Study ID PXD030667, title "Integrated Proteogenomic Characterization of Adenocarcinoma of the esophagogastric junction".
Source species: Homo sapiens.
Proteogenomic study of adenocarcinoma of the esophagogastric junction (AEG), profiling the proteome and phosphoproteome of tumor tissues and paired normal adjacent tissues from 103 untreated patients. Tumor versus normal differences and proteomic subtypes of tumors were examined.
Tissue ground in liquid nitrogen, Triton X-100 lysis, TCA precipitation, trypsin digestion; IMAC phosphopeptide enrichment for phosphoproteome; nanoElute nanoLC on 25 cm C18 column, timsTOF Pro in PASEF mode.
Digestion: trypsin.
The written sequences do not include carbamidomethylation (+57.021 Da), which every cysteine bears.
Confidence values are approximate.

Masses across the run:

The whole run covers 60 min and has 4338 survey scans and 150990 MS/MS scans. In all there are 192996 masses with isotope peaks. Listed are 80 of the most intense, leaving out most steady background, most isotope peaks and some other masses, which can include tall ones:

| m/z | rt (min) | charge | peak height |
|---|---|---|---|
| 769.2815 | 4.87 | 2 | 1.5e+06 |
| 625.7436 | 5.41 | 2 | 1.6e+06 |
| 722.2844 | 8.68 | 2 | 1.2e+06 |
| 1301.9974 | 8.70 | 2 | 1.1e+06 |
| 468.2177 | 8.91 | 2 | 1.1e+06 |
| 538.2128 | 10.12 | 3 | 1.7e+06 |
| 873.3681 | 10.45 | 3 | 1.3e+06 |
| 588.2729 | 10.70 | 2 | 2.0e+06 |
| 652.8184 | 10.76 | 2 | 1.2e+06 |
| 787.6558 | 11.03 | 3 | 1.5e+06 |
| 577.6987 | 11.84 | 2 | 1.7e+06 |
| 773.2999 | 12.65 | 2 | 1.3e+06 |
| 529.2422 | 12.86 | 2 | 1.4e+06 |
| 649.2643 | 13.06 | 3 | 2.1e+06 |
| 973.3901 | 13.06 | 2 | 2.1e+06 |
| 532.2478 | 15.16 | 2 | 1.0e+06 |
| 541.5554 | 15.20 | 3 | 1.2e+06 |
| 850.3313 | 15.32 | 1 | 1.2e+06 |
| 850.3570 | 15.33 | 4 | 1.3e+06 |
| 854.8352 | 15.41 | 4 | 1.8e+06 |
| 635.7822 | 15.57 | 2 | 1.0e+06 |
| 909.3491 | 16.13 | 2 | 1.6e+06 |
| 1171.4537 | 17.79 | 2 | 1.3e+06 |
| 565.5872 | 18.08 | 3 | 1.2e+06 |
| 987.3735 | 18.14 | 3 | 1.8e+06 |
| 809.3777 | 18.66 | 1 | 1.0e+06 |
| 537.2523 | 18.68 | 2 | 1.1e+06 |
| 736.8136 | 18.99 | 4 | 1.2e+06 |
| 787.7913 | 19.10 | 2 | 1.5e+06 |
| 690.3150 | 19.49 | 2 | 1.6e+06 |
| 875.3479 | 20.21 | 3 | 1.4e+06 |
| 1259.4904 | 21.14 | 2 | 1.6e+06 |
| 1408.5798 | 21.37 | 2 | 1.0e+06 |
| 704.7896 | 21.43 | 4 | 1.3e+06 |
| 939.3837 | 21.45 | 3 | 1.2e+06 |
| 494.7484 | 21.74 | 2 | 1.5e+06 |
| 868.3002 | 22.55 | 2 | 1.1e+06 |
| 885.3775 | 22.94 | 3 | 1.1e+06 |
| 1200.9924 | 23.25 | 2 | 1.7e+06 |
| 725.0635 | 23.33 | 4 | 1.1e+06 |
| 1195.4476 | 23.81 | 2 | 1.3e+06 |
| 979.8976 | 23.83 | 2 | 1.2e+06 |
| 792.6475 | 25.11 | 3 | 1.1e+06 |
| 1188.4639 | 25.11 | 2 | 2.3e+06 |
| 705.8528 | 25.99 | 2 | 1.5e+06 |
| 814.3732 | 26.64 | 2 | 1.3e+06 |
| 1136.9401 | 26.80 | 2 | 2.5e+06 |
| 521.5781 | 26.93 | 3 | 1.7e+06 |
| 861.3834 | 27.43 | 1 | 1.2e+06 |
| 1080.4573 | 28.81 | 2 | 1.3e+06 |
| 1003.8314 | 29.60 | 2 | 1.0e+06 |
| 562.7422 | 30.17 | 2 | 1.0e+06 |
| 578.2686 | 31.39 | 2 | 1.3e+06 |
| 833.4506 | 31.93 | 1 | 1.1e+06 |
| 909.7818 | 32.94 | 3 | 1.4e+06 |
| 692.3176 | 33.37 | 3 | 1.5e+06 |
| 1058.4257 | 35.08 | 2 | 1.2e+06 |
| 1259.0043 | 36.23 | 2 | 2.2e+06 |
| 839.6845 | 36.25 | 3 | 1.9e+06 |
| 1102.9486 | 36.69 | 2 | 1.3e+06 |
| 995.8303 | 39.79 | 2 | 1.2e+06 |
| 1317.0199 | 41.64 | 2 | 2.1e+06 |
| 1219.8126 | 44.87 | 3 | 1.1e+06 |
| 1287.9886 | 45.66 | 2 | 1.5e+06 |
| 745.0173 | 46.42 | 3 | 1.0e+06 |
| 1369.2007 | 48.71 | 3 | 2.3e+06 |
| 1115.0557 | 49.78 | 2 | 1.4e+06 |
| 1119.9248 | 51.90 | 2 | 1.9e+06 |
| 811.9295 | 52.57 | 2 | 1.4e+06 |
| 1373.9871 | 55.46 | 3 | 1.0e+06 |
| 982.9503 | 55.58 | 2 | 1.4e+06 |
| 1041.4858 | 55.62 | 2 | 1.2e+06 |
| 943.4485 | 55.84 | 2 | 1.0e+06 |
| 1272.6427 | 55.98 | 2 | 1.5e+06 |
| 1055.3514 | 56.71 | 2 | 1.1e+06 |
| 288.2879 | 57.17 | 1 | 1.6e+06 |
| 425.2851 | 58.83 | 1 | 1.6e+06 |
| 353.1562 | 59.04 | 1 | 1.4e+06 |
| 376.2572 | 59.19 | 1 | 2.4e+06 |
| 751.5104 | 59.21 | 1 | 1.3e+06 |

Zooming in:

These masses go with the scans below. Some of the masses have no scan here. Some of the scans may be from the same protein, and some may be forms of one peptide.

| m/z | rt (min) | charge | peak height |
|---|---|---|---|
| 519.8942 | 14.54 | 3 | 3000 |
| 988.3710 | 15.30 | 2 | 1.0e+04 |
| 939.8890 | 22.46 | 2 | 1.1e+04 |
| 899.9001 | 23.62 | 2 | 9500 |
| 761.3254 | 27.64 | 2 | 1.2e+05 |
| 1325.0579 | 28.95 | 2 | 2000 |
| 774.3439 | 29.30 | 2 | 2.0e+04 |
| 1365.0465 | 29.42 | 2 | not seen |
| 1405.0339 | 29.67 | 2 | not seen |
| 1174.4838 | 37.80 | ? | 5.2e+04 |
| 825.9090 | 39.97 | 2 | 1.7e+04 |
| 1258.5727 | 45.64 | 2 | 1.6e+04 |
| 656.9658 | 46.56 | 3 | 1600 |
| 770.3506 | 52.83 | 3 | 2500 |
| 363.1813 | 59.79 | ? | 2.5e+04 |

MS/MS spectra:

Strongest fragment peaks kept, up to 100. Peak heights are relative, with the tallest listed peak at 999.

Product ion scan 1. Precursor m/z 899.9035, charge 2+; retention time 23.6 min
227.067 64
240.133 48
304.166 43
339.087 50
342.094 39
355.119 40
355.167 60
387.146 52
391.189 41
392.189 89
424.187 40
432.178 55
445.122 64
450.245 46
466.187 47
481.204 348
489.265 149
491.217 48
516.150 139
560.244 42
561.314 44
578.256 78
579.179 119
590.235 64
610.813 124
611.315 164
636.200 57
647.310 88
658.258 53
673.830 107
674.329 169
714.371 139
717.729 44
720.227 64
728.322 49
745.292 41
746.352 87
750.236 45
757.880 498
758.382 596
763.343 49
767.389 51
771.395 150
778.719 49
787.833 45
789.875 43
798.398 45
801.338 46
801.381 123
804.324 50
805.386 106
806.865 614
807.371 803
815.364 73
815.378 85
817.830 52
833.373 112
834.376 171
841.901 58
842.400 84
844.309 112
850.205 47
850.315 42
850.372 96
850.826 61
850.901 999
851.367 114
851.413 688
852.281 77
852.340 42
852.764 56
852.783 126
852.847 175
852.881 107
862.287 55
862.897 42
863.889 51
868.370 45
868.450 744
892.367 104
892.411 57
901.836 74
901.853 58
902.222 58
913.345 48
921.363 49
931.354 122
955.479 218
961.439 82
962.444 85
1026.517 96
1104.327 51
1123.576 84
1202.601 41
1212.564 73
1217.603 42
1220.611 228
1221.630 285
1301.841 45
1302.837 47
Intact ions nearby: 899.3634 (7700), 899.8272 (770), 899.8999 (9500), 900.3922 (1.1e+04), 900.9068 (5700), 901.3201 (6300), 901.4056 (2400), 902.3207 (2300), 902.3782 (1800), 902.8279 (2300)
Sequence: DAPAGS(ph)PPASPGPQGPSTK
P(correct): 99%
Other possibilities: n/a
From: Ral guanine nucleotide dissociation stimulator-like 3 (RGL3, Q3MIN7)
Fragment assignments: 489.265 is y5, 714.371 is y7, 771.395 is y8, 868.450 is y9, 955.479 is y10, 1026.517 is y11, 1123.576 is y12, 1220.611 is y13, 610.813 is y13++, 806.865 is y17++, 842.400 is y18++, 355.167 is b4, 579.179 is b6, 844.309 is b9, 931.354 is b10, 851.413 is y9-NH3, 1202.601 is y13-H2O, 673.830 is y15-H3PO4++, 757.880 is y17-H3PO4++, 481.204 is b6-H3PO4, 578.256 is b7-H3PO4, 746.352 is b9-H3PO4, 833.373 is b10-H3PO4, 913.345 is b10-H2O, 1212.564 is b14-H3PO4, 850.901 is p-H3PO4++, 240.133 is internal APA, 611.315 is y13++ isotope, 674.329 is y15-H3PO4++ isotope, 758.382 is y17-H3PO4++ isotope, 807.371 is y17++ isotope

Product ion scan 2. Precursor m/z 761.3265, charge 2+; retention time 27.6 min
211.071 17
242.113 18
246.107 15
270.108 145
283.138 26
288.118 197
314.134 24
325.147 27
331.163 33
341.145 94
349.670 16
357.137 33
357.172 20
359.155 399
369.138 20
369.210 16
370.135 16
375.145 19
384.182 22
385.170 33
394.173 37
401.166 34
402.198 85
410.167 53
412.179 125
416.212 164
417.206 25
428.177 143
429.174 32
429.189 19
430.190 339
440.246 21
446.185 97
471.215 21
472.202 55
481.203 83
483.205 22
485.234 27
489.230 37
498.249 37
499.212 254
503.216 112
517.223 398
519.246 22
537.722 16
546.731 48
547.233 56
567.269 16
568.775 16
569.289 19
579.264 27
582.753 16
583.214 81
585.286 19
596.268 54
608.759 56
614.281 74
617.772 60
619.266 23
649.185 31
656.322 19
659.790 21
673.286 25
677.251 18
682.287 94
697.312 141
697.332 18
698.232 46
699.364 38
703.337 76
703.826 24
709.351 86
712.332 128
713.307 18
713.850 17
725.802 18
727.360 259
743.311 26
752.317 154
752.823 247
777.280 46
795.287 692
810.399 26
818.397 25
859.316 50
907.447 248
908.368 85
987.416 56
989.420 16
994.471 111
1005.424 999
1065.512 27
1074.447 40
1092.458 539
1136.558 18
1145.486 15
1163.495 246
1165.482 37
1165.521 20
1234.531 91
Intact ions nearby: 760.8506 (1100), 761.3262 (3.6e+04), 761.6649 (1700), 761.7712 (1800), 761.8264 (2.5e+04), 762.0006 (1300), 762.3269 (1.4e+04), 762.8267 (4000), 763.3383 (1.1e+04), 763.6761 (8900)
Sequence: ASEAASPLPDS(ph)PGDK
P(correct): 99%
Other possibilities: n/a
From: Tensin-3 (TNS3, Q68CZ2)
Fragment assignments: 416.212 is y4, 583.214 is y5, 698.232 is y6, 795.287 is y7, 908.368 is y8, 1005.424 is y9, 503.216 is y9++, 1092.458 is y10, 546.731 is y10++, 1163.495 is y11, 1234.531 is y12, 617.772 is y12++, 682.287 is y13++, 725.802 is y14++, 288.118 is b3, 359.155 is b4, 430.190 is b5, 517.223 is b6, 614.281 is b7, 727.360 is b8, 485.234 is y5-H3PO4, 697.312 is y7-H3PO4, 777.280 is y7-H2O, 810.399 is y8-H3PO4, 907.447 is y9-H3PO4, 987.416 is y9-H2O, 994.471 is y10-H3PO4, 1074.447 is y10-H2O, 537.722 is y10-H2O++, 1065.512 is y11-H3PO4, 1145.486 is y11-H2O, 1136.558 is y12-H3PO4, 568.775 is y12-H3PO4++, 608.759 is y12-H2O++, 673.286 is y13-H2O++, 270.108 is b3-H2O, 341.145 is b4-H2O, 412.179 is b5-H2O, 499.212 is b6-H2O, 596.268 is b7-H2O, 709.351 is b8-H2O, 402.198 is a5, 489.230 is a6, 699.364 is a8, 712.332 is p-H3PO4++, 752.317 is p-H2O++, 369.210 is internal ASPL, 649.185 is internal PDS(ph)PGD, 547.233 is y10++ isotope, 752.823 is p-H2O++ isotope

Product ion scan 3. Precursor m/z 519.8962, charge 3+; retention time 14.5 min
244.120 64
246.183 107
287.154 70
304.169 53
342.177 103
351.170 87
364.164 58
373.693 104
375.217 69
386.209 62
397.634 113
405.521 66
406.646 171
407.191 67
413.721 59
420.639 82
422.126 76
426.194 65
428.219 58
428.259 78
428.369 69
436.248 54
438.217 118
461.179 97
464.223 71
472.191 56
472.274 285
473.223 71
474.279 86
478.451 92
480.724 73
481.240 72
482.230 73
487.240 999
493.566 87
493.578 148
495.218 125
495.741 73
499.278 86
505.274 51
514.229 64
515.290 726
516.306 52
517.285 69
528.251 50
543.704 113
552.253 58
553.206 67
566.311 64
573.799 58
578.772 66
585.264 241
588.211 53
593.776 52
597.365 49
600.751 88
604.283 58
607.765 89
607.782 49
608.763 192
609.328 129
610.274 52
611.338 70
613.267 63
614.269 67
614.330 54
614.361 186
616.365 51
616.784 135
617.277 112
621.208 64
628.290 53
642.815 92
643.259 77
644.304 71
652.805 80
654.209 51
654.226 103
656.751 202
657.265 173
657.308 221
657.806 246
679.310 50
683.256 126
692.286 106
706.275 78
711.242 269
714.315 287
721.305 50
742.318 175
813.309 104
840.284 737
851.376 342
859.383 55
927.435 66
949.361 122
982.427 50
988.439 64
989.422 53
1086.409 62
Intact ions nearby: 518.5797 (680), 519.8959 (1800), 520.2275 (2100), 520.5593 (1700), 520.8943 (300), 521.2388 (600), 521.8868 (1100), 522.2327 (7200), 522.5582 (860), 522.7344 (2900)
Sequence: FRPS(ph)DEHHPEVK
P(correct): 99%
Other possibilities: n/a
From: Phospholysine phosphohistidine inorganic pyrophosphate phosphatase (LHPP, Q9H008)
Fragment assignments: 246.183 is y2, 375.217 is y3, 472.274 is y4, 609.328 is y5, 373.693 is y6++, 438.217 is y7++, 495.741 is y8++, 304.169 is b2, 683.256 is b5, 406.646 is b6++, 949.361 is b7, 1086.409 is b8, 543.704 is b8++, 656.751 is b10++, 706.275 is b11++, 578.772 is y10-H3PO4++, 287.154 is b2-NH3, 585.264 is b5-H3PO4, 714.315 is b6-H3PO4, 851.376 is b7-H3PO4, 426.194 is b7-H3PO4++, 988.439 is b8-H3PO4, 607.765 is b10-H3PO4++, 657.308 is b11-H3PO4++, 487.240 is p-H3PO4+++, 514.229 is p-NH3+++, 657.806 is b11-H3PO4++ isotope

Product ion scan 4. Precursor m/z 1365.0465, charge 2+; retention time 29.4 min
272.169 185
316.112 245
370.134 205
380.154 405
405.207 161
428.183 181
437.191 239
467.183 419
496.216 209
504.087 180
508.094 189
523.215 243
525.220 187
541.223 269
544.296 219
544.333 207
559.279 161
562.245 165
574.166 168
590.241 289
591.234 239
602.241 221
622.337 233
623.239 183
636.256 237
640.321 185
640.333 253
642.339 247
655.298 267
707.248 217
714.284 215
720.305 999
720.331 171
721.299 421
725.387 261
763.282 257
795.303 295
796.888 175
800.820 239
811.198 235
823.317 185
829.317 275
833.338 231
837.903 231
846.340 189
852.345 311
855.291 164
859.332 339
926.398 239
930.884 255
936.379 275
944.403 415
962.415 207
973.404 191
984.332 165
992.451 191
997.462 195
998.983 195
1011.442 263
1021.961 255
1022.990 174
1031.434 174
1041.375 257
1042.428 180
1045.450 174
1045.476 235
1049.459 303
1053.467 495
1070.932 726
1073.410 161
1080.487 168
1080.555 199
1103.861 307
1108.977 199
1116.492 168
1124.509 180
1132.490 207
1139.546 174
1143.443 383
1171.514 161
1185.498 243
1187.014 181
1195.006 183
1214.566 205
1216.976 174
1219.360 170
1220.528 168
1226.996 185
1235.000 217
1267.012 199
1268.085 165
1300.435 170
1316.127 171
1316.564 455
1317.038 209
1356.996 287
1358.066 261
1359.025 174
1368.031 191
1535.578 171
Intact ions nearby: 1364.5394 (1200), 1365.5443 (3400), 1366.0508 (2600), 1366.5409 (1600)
Sequence: SSSPSGSPGDPSSPTSSVSPGS(ph)PPSS(ph)PR
P(correct): 55%
Other possibilities: SSSPSGSPGDPSSPTSSVS(ph)PGSPPSS(ph)PR (prob. 15%); SSSPSGSPGDPSSPTSSVSPGS(ph)PPS(ph)SPR (prob. 10%)
These differ only in where the modification sits.
From: Ral guanine nucleotide dissociation stimulator-like 3 (RGL3, Q3MIN7), if the peptide is right
Fragment assignments under the best match: 272.169 is y2, 720.305 is y6, 1041.375 is y9, 590.241 is b7, 859.332 is b10, 622.337 is y6-H3PO4, 846.340 is y8-H3PO4, 944.403 is y19-H3PO4++, 1185.498 is y25-H3PO4++, 428.183 is b5-H2O, 562.245 is a7

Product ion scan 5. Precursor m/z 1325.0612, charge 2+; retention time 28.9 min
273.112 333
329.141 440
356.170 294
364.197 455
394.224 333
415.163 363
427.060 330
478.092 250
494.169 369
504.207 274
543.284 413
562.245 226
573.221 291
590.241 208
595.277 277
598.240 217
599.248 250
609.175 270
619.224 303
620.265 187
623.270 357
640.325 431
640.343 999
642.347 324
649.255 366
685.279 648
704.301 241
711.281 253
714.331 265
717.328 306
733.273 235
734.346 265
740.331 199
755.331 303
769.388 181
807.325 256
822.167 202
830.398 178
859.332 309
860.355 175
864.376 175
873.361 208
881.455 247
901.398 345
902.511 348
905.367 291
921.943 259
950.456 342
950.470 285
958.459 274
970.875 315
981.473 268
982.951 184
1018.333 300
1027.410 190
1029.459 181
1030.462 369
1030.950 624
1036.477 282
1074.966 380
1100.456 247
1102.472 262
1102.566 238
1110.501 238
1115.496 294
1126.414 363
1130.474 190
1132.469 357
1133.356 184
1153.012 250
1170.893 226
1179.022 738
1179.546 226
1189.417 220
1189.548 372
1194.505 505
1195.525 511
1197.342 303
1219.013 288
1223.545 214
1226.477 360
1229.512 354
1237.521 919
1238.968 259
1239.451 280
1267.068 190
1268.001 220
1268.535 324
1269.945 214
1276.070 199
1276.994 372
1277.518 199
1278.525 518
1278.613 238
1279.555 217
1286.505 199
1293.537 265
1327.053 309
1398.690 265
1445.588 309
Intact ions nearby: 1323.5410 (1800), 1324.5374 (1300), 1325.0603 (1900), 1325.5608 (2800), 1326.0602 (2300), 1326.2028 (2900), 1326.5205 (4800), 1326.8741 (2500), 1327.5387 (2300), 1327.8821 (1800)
Sequence: SSSPSGSPGDPSSPTSSVS(ph)PGSPPSSPR
P(correct): 85%
Other possibilities: n/a
From: Ral guanine nucleotide dissociation stimulator-like 3 (RGL3, Q3MIN7)
Fragment assignments: 543.284 is y5, 640.343 is y6, 881.455 is y9, 1030.462 is y21++, 1102.472 is y23++, 1194.505 is y25++, 590.241 is b7, 859.332 is b10, 1130.474 is b13, 950.470 is y10-H3PO4, 981.473 is y21-H3PO4++, 1229.512 is y26-NH3++, 562.245 is a7, 1276.070 is p-H3PO4++

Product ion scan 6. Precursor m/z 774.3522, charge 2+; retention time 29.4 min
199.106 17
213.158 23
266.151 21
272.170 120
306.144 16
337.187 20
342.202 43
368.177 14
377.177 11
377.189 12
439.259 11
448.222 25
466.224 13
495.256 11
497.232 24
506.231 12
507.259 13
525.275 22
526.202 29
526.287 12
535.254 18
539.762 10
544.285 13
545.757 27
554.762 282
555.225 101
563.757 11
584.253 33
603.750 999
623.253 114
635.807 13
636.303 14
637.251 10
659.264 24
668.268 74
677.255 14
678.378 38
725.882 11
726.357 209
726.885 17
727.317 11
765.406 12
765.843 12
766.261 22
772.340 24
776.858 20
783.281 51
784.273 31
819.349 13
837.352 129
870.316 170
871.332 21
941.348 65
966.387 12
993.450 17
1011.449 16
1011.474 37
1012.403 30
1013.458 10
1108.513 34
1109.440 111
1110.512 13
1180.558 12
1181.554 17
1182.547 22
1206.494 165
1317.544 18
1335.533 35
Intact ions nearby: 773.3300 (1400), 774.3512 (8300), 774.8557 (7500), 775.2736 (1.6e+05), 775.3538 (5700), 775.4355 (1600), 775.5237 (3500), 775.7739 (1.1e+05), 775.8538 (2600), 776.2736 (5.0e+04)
Sequence: VIEPPAASCPSS(ph)PR
P(correct): 90%
Other possibilities: VIEPPAASCPS(ph)SPR (prob. 5%)
These differ only in where the modification sits.
From: Ral guanine nucleotide dissociation stimulator-like 3 (RGL3, Q3MIN7)
Fragment assignments under the best match: 272.170 is y2, 526.202 is y4, 623.253 is y5, 783.281 is y6, 870.316 is y7, 941.348 is y8, 1109.440 is y10, 555.225 is y10++, 1206.494 is y11, 603.750 is y11++, 1335.533 is y12, 668.268 is y12++, 213.158 is b2, 342.202 is b3, 439.259 is b4, 678.378 is b7, 765.406 is b8, 525.275 is y5-H3PO4, 766.261 is y6-NH3, 772.340 is y7-H3PO4, 1011.474 is y10-H3PO4, 506.231 is y10-H3PO4++, 1108.513 is y11-H3PO4, 554.762 is y11-H3PO4++, 659.264 is y12-H2O++, 765.843 is p-NH3++, 266.151 is internal PPA, 337.187 is internal PPAA

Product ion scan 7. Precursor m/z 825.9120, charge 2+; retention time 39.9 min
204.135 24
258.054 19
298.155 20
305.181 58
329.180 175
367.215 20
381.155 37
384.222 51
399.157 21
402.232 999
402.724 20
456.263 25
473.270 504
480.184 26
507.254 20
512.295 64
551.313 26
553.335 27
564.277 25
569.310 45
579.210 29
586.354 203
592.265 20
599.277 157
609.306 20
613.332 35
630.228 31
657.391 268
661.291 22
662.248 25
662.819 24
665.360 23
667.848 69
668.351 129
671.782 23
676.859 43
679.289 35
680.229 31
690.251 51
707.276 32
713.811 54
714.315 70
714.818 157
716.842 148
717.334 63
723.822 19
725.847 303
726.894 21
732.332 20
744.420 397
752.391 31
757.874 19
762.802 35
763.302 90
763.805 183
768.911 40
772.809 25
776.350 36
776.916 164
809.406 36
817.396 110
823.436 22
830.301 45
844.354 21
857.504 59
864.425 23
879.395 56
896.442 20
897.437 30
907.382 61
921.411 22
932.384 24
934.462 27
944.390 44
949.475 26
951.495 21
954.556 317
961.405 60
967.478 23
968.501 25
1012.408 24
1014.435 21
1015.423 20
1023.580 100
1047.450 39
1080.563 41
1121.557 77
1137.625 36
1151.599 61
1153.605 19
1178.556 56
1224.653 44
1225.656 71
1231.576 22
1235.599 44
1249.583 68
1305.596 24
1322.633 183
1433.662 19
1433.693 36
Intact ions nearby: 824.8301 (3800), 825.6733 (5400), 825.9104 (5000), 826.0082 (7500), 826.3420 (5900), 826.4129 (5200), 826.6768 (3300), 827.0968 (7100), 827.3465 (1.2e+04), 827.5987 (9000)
Sequence: TVQSNS(ph)PISALAPTGK
P(correct): 99%
Other possibilities: n/a
From: Vesicle-associated membrane protein-associated protein B/C (VAPB, O95292)
Fragment assignments: 204.135 is y2, 305.181 is y3, 402.232 is y4, 473.270 is y5, 586.354 is y6, 657.391 is y7, 744.420 is y8, 857.504 is y9, 954.556 is y10, 1121.557 is y11, 1235.599 is y12, 1322.633 is y13, 725.847 is y14++, 329.180 is b3, 907.382 is b8, 1178.556 is b11, 1249.583 is b12, 384.222 is y4-H2O, 1023.580 is y11-H3PO4, 512.295 is y11-H3PO4++, 1137.625 is y12-H3PO4, 569.310 is y12-H3PO4++, 609.306 is y12-H2O++, 1224.653 is y13-H3PO4, 1305.596 is y13-NH3, 1433.662 is y14-NH3, 676.859 is y14-H3PO4++, 716.842 is y14-H2O++, 717.334 is y14-NH3++, 599.277 is b6-H3PO4, 680.229 is b6-NH3, 809.406 is b8-H3PO4, 896.442 is b9-H3PO4, 967.478 is b10-H3PO4, 1047.450 is b10-H2O, 1080.563 is b11-H3PO4, 1151.599 is b12-H3PO4, 1231.576 is b12-H2O, 879.395 is a8, 776.916 is p-H3PO4++, 817.396 is p-NH3++, 553.335 is internal PISALA

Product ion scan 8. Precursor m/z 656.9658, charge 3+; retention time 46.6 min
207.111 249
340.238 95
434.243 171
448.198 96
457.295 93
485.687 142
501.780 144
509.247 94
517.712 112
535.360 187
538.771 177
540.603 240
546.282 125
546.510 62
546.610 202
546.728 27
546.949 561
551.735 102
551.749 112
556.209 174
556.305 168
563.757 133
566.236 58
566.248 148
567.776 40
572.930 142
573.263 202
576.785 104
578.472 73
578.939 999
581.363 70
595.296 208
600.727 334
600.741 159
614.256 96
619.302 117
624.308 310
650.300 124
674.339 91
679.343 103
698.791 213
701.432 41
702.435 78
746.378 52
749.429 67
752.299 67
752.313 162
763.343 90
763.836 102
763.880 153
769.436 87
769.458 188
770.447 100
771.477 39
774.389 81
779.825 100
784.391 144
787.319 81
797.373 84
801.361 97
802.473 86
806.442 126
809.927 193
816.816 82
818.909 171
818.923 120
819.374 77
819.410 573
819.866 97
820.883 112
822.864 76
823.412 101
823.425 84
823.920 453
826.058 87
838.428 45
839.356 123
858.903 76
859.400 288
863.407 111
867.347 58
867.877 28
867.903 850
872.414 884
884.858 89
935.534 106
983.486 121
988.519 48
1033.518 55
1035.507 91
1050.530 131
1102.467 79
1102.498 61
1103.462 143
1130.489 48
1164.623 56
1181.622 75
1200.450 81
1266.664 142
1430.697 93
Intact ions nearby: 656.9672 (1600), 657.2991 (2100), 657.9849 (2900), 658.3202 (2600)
Sequence: SFPIKPVPS(ph)PSWSGSCR
P(correct): 90%
Other possibilities: SFPIKPVPSPS(ph)WSGSCR (prob. 5%)
These differ only in where the modification sits.
From: Sentrin-specific protease 1 (SENP1, Q9P0U3)
Fragment assignments under the best match: 566.236 is y5, 752.313 is y6, 839.356 is y7, 1200.450 is y10, 600.727 is y10++, 698.791 is y12++, 819.374 is y14++, 867.903 is y15++, 578.939 is y15+++, 769.458 is b7, 1033.518 is b9, 1102.467 is y10-H3PO4, 551.735 is y10-H3PO4++, 818.923 is y15-H3PO4++, 858.903 is y15-H2O++, 859.400 is y15-NH3++, 556.305 is b5-NH3, 935.534 is b9-H3PO4, 207.111 is a2, 624.308 is p-H3PO4+++, 535.360 is internal PIKPV

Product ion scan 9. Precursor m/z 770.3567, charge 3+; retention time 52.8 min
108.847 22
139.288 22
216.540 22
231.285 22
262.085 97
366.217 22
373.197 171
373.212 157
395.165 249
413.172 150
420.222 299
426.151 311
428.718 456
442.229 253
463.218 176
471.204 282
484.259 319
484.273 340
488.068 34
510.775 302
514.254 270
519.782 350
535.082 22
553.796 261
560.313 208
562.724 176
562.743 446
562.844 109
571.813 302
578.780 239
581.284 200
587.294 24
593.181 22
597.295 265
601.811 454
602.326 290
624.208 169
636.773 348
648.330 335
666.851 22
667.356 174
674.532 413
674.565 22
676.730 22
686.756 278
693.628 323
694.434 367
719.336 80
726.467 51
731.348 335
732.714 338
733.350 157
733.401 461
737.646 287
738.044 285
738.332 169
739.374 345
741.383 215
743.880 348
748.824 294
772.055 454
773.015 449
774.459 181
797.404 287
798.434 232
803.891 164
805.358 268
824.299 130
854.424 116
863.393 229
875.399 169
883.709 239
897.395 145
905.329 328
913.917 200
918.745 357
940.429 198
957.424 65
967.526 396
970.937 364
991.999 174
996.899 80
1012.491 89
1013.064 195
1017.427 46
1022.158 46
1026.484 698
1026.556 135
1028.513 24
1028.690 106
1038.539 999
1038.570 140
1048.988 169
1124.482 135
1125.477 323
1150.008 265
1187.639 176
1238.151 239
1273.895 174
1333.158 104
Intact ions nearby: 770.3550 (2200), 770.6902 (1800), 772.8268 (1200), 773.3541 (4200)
Sequence: TKHNEIMAIFFTSGTSGY(ph)PK
P(correct): 40%
Other possibilities: TKHNEIMAIFFT(ph)SGTSGYPK (prob. 25%); TKHNEIMAIFFTS(ph)GTSGYPK (prob. 20%)
These differ only in where the modification sits.
From: Acyl-coenzyme A synthetase ACSM3, mitochondrial (ACSM3, Q53FZ2), if the peptide is right
Fragment assignments under the best match: 395.165 is y7++, 1124.482 is y10, 562.743 is y10++, 854.424 is b7, 1038.539 is b9, 519.782 is b9++, 666.851 is b11++, 719.336 is y13-H2O++, 510.775 is b9-H2O++

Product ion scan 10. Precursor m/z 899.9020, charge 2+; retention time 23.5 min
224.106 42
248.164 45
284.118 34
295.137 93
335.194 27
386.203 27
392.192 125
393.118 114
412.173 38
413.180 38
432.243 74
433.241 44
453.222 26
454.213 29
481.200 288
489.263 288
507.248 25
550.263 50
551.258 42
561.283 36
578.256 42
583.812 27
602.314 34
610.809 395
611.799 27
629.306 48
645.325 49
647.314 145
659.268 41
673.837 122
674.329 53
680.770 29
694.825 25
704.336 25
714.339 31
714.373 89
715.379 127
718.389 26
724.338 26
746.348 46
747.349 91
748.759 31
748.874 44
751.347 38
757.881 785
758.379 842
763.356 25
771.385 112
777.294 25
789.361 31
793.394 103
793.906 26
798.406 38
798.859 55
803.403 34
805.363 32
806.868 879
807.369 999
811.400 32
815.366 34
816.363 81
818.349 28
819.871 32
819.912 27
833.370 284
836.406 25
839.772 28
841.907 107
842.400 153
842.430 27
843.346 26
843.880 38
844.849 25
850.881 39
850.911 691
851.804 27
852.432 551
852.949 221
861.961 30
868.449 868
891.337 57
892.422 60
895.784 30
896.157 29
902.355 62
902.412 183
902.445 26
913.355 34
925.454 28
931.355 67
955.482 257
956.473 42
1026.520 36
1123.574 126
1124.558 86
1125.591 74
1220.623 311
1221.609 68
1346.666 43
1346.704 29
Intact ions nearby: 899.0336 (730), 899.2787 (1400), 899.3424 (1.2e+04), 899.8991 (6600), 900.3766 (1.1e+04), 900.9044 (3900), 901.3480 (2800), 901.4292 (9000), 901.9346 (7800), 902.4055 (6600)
Same precursor as scan 1 and at about the same time. Recurring here: scan 1's y9, y10, y11, y12, y13, y13++, y17++ and y18++.
Sequence: DAPAGS(ph)PPASPGPQGPSTK
P(correct): 99%
Other possibilities: n/a
From: Ral guanine nucleotide dissociation stimulator-like 3 (RGL3, Q3MIN7)
Fragment assignments: 248.164 is y2, 335.194 is y3, 432.243 is y4, 489.263 is y5, 714.373 is y7, 771.385 is y8, 868.449 is y9, 955.482 is y10, 1026.520 is y11, 1123.574 is y12, 1220.623 is y13, 610.809 is y13++, 806.868 is y17++, 842.400 is y18++, 931.355 is b10, 602.314 is y13-NH3++, 645.325 is y14-H3PO4++, 1346.666 is y15-H3PO4, 673.837 is y15-H3PO4++, 757.881 is y17-H3PO4++, 793.394 is y18-H3PO4++, 481.200 is b6-H3PO4, 578.256 is b7-H3PO4, 746.348 is b9-H3PO4, 833.370 is b10-H3PO4, 913.355 is b10-H2O, 850.911 is p-H3PO4++, 393.118 is internal PAGS(ph), 758.379 is y17-H3PO4++ isotope, 807.369 is y17++ isotope

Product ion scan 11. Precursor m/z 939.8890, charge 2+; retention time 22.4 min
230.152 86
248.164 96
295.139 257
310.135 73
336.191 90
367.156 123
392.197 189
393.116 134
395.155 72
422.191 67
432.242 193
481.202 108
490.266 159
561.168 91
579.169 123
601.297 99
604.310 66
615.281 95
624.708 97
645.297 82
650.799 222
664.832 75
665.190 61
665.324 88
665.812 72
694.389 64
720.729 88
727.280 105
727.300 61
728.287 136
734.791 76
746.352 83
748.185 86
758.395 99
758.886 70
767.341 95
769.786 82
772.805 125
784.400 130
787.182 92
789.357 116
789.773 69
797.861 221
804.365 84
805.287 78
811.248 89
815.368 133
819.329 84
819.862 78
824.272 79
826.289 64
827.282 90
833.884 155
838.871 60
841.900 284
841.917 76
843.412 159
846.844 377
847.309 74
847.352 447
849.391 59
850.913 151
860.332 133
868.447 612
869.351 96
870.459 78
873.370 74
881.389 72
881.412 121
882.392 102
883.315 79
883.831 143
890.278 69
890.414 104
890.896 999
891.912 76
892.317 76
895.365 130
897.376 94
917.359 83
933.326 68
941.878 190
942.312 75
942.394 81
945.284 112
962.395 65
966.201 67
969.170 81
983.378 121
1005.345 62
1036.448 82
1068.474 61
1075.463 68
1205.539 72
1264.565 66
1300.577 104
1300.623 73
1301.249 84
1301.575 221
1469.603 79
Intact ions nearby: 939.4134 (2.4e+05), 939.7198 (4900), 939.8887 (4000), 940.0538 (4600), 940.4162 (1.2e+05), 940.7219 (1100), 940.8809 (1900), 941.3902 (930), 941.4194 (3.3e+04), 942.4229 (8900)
Against scan 1, the neutral mass is about 79.97 Da heavier. Shared peaks include scan 1's b6 and y9. Shifted by that mass, divided by the ion's charge: that scan's y13 to 1300.577, y13++ to 650.799, y17++ to 846.844.
Sequence: DAPAGS(ph)PPAS(ph)PGPQGPSTK
P(correct): 90%
Other possibilities: n/a
From: Ral guanine nucleotide dissociation stimulator-like 3 (RGL3, Q3MIN7)
Fragment assignments: 248.164 is y2, 432.242 is y4, 868.447 is y9, 1300.577 is y13, 650.799 is y13++, 846.844 is y17++, 579.169 is b6, 230.152 is y2-H2O, 797.861 is y17-H3PO4++, 873.370 is y18-H2O++, 481.202 is b6-H3PO4, 561.168 is b6-H2O, 746.352 is b9-H3PO4, 890.896 is p-H3PO4++, 393.116 is internal PAGS(ph), 847.352 is y17++ isotope

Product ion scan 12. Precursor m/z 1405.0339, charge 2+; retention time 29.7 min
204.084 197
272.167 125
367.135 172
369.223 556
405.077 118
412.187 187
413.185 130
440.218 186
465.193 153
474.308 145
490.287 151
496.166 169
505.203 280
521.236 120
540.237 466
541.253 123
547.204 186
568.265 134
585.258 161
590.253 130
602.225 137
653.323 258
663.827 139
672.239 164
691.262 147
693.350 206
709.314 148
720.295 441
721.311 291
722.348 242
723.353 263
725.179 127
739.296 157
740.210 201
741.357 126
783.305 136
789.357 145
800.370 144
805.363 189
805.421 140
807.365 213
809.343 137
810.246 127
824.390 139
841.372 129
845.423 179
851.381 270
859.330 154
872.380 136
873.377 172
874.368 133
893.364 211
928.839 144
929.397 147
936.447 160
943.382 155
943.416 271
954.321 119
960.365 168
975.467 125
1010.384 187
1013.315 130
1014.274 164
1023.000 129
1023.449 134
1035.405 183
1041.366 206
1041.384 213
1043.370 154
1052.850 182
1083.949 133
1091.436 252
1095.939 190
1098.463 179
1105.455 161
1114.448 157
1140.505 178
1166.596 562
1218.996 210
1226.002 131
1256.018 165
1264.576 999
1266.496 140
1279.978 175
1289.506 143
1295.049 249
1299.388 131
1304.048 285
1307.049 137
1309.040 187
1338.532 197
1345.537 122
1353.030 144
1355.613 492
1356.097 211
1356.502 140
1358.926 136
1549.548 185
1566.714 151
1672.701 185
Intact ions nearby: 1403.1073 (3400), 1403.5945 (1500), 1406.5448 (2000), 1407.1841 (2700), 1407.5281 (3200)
Sequence: SSSPSGSPGDPSSPTSSVS(ph)PGS(ph)PPS(ph)SPR
P(correct): 25%
Other possibilities: SSSPSGSPGDPS(ph)SPTSSVSPGS(ph)PPSS(ph)PR (prob. 15%); SSSPSGSPGDPSSPTSS(ph)VSPGS(ph)PPS(ph)SPR (prob. 5%)
These differ only in where the modification sits.
From: Ral guanine nucleotide dissociation stimulator-like 3 (RGL3, Q3MIN7), if the peptide is right
Fragment assignments under the best match: 272.167 is y2, 720.295 is y6, 1041.366 is y9, 859.330 is b10, 943.382 is y9-H3PO4

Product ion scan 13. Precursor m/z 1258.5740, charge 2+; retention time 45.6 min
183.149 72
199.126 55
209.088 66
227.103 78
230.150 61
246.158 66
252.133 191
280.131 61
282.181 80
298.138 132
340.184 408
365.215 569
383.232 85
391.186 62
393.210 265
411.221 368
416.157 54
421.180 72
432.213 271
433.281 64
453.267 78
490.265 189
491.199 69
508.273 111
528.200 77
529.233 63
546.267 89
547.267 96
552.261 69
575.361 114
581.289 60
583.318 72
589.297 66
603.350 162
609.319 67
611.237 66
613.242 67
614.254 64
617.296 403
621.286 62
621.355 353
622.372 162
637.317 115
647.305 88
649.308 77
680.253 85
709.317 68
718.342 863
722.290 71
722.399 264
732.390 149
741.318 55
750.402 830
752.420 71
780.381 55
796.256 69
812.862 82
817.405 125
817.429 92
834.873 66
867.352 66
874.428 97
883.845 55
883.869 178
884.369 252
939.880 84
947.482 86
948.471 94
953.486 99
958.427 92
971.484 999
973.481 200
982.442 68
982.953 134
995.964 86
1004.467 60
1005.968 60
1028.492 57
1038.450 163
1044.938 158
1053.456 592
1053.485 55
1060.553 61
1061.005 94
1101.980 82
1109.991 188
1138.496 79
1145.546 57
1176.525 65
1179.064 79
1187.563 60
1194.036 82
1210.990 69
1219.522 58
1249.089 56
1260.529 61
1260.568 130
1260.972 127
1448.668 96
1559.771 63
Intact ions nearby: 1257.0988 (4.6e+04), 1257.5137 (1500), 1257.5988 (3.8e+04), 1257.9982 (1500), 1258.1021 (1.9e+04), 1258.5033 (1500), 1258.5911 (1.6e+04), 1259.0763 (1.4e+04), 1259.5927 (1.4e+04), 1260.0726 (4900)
Sequence: EPALPLEPDSGGNTS(ph)PGVTANGEAR
P(correct): 95%
Other possibilities: n/a
From: Rho guanine nucleotide exchange factor 2 (ARHGEF2, Q92974)
Fragment assignments: 246.158 is y2, 432.213 is y4, 546.267 is y5, 617.296 is y6, 718.342 is y7, 817.405 is y8, 874.428 is y9, 971.484 is y10, 1138.496 is y11, 883.869 is y18++, 1053.456 is y21++, 1109.991 is y22++, 1194.036 is y24++, 227.103 is b2, 298.138 is b3, 411.221 is b4, 508.273 is b5, 621.355 is b6, 750.402 is b7, 529.233 is y5-NH3, 953.486 is y10-H2O, 834.873 is y18-H3PO4++, 939.880 is y19-NH3++, 1004.467 is y21-H3PO4++, 1044.938 is y21-NH3++, 1061.005 is y22-H3PO4++, 209.088 is b2-H2O, 280.131 is b3-H2O, 393.210 is b4-H2O, 490.265 is b5-H2O, 603.350 is b6-H2O, 732.390 is b7-H2O, 1145.546 is b12-H2O, 1260.568 is b13-NH3, 722.399 is a7, 282.181 is internal PAL, 340.184 is internal PLE, 453.267 is internal LPLE, 528.200 is internal PDSGGN, 552.261 is internal PLEPD, 884.369 is y18++ isotope

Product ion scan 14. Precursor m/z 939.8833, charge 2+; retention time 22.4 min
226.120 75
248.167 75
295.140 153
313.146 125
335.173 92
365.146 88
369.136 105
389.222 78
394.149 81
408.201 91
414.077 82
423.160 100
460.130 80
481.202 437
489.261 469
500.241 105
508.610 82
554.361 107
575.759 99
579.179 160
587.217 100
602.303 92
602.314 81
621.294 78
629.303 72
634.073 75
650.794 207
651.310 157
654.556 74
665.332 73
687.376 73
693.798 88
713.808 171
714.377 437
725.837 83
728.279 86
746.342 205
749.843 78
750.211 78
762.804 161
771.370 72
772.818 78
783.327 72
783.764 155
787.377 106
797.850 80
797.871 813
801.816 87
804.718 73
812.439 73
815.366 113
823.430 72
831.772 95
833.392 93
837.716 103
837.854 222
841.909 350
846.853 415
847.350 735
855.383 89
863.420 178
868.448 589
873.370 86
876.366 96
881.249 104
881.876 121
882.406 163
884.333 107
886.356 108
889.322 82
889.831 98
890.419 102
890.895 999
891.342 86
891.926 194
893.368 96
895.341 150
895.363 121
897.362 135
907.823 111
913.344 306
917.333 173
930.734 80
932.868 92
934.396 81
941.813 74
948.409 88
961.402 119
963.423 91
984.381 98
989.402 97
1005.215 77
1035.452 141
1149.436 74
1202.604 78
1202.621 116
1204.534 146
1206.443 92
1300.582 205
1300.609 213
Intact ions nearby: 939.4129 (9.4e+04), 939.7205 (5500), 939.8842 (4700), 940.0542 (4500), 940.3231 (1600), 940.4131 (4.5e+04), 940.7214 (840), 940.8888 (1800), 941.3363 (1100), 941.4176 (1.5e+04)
The same precursor as scan 11 and at about the same time. The peaks in common include that scan's b6, y9, y13, y13++ and y17++.
Sequence: DAPAGS(ph)PPAS(ph)PGPQGPSTK
P(correct): 90%
Other possibilities: n/a
From: Ral guanine nucleotide dissociation stimulator-like 3 (RGL3, Q3MIN7)
Fragment assignments: 489.261 is y5, 714.377 is y7, 868.448 is y9, 1035.452 is y10, 1300.582 is y13, 650.794 is y13++, 762.804 is y15++, 846.853 is y17++, 579.179 is b6, 1202.621 is y13-H3PO4, 713.808 is y15-H3PO4++, 797.871 is y17-H3PO4++, 837.854 is y17-H2O++, 833.392 is y18-H3PO4++, 873.370 is y18-H2O++, 481.202 is b6-H3PO4, 746.342 is b9-H3PO4, 913.344 is b10-H3PO4, 890.895 is p-H3PO4++, 587.217 is internal PAGS(ph)PP, 847.350 is y17++ isotope

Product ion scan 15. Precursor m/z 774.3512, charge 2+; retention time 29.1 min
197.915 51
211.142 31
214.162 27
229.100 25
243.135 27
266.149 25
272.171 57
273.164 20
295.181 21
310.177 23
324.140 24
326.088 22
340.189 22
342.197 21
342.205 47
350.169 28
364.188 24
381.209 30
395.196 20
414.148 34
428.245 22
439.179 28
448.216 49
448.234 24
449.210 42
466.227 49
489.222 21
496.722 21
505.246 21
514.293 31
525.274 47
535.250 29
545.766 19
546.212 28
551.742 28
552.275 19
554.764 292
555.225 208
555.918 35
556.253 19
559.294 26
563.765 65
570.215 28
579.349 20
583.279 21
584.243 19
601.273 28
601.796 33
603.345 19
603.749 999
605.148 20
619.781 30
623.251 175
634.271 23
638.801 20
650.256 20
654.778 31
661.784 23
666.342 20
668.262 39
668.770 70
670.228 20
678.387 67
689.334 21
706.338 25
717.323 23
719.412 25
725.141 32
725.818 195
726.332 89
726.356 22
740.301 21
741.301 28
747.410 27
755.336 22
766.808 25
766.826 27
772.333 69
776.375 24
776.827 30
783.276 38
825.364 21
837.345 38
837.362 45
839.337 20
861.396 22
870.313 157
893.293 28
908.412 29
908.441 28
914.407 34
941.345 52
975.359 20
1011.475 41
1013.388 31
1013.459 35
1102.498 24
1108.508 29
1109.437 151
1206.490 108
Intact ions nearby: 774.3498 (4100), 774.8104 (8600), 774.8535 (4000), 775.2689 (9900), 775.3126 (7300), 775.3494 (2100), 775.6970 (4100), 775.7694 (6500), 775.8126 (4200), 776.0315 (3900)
The same precursor as scan 6 and at about the same time. Recurring here: that scan's y6, y7, y8, y10, y10++, y11, y11++ and y12++.
Sequence: VIEPPAASCPSS(ph)PR
P(correct): 90%
Other possibilities: VIEPPAASCPS(ph)SPR (prob. 10%)
These differ only in where the modification sits.
From: Ral guanine nucleotide dissociation stimulator-like 3 (RGL3, Q3MIN7)
Fragment assignments under the best match: 272.171 is y2, 623.251 is y5, 783.276 is y6, 870.313 is y7, 941.345 is y8, 1109.437 is y10, 555.225 is y10++, 1206.490 is y11, 603.749 is y11++, 668.262 is y12++, 342.205 is b3, 678.387 is b7, 525.274 is y5-H3PO4, 772.333 is y7-H3PO4, 914.407 is y9-H3PO4, 1011.475 is y10-H3PO4, 546.212 is y10-H2O++, 1108.508 is y11-H3PO4, 554.764 is y11-H3PO4++, 747.410 is b8-H2O, 243.135 is internal IE, 266.149 is internal PPA, 584.243 is internal PPAASC

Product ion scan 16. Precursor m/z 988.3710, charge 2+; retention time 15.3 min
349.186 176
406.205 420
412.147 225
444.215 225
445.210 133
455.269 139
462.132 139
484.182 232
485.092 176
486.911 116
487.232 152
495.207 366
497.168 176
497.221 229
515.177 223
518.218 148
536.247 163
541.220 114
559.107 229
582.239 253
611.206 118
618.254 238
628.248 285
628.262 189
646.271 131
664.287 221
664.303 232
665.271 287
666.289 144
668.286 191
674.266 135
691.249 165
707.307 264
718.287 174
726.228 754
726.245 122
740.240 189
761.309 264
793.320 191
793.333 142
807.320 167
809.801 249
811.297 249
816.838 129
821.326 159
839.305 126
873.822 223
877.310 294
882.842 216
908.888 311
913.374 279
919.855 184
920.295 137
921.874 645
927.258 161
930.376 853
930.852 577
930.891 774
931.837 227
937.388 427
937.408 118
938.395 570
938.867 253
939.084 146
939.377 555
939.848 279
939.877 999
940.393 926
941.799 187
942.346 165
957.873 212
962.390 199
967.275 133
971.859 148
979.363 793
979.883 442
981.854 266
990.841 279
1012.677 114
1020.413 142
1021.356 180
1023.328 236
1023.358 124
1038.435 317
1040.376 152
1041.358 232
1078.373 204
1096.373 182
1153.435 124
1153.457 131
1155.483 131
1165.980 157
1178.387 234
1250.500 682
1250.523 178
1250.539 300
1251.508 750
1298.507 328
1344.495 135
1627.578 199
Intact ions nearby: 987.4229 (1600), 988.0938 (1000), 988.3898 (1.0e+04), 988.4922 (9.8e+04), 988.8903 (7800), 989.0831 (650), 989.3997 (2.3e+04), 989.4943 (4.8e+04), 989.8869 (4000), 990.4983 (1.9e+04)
Sequence: LQDSS(ph)DPDTGSEEEGSSR
P(correct): 75%
Other possibilities: LQDS(ph)SDPDTGSEEEGSSR (prob. 25%)
These differ only in where the modification sits.
From: Rho guanine nucleotide exchange factor 2 (ARHGEF2, Q92974)
Fragment assignments under the best match: 349.186 is y3, 406.205 is y4, 664.287 is y6, 793.333 is y7, 937.388 is y9, 1038.435 is y10, 1153.457 is y11, 1250.523 is y12, 931.837 is y17++, 444.215 is b4, 611.206 is b5, 726.228 is b6, 1096.373 is b10, 1627.578 is b15, 518.218 is y5-NH3, 646.271 is y6-H2O, 1020.413 is y10-H2O, 674.266 is y13-H2O++, 761.309 is y15-H3PO4++, 882.842 is y17-H3PO4++, 628.262 is b6-H3PO4, 920.295 is b8-H2O, 1021.356 is b9-H2O, 1078.373 is b10-H2O, 939.377 is p-H3PO4++, 979.363 is p-H2O++, 485.092 is internal DSS(ph)D, 939.877 is p-H3PO4++ isotope

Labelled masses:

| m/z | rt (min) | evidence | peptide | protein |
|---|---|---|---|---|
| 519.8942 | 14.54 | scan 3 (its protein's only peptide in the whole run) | FRPS(ph)DEHHPEVK | LHPP (rests on one peptide) |
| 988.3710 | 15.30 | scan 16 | LQDSS(ph)DPDTGSEEEGSSR (site uncertain) | ARHGEF2 |
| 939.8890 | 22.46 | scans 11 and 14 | DAPAGS(ph)PPAS(ph)PGPQGPSTK | RGL3 |
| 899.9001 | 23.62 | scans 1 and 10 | DAPAGS(ph)PPASPGPQGPSTK | RGL3 |
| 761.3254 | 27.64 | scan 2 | ASEAASPLPDS(ph)PGDK | TNS3 |
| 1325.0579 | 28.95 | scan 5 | SSSPSGSPGDPSSPTSSVS(ph)PGSPPSSPR | RGL3 |
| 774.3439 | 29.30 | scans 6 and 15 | VIEPPAASCPSS(ph)PR (site uncertain) | RGL3 |
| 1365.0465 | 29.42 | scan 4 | SSSPSGSPGDPSSPTSSVSPGS(ph)PPSS(ph)PR (uncertain) | RGL3, if the peptide is right |
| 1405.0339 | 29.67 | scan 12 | SSSPSGSPGDPSSPTSSVS(ph)PGS(ph)PPS(ph)SPR (only a guess) | RGL3, if the peptide is right |
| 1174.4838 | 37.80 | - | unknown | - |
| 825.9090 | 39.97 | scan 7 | TVQSNS(ph)PISALAPTGK | VAPB |
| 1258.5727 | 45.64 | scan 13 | EPALPLEPDSGGNTS(ph)PGVTANGEAR | ARHGEF2 |
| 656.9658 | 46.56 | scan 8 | SFPIKPVPS(ph)PSWSGSCR (site uncertain) | SENP1 |
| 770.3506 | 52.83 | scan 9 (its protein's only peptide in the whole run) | TKHNEIMAIFFTSGTSGY(ph)PK (only a guess) | ACSM3, if the peptide is right (rests on one peptide) |
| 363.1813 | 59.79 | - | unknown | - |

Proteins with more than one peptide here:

- Scans 1, 5, 6, 10, 11, 14 and 15: 3 peptides of Ral guanine nucleotide dissociation stimulator-like 3 (RGL3, Q3MIN7). These scans cover residues 501-514, 534-561 and 564-582 of its 710 residues. Scans 4 and 12 may belong here too.
- Scans 13 and 16: 2 peptides of Rho guanine nucleotide exchange factor 2 (ARHGEF2, Q92974). These scans cover residues 682-706 and 937-954 of its 986 residues.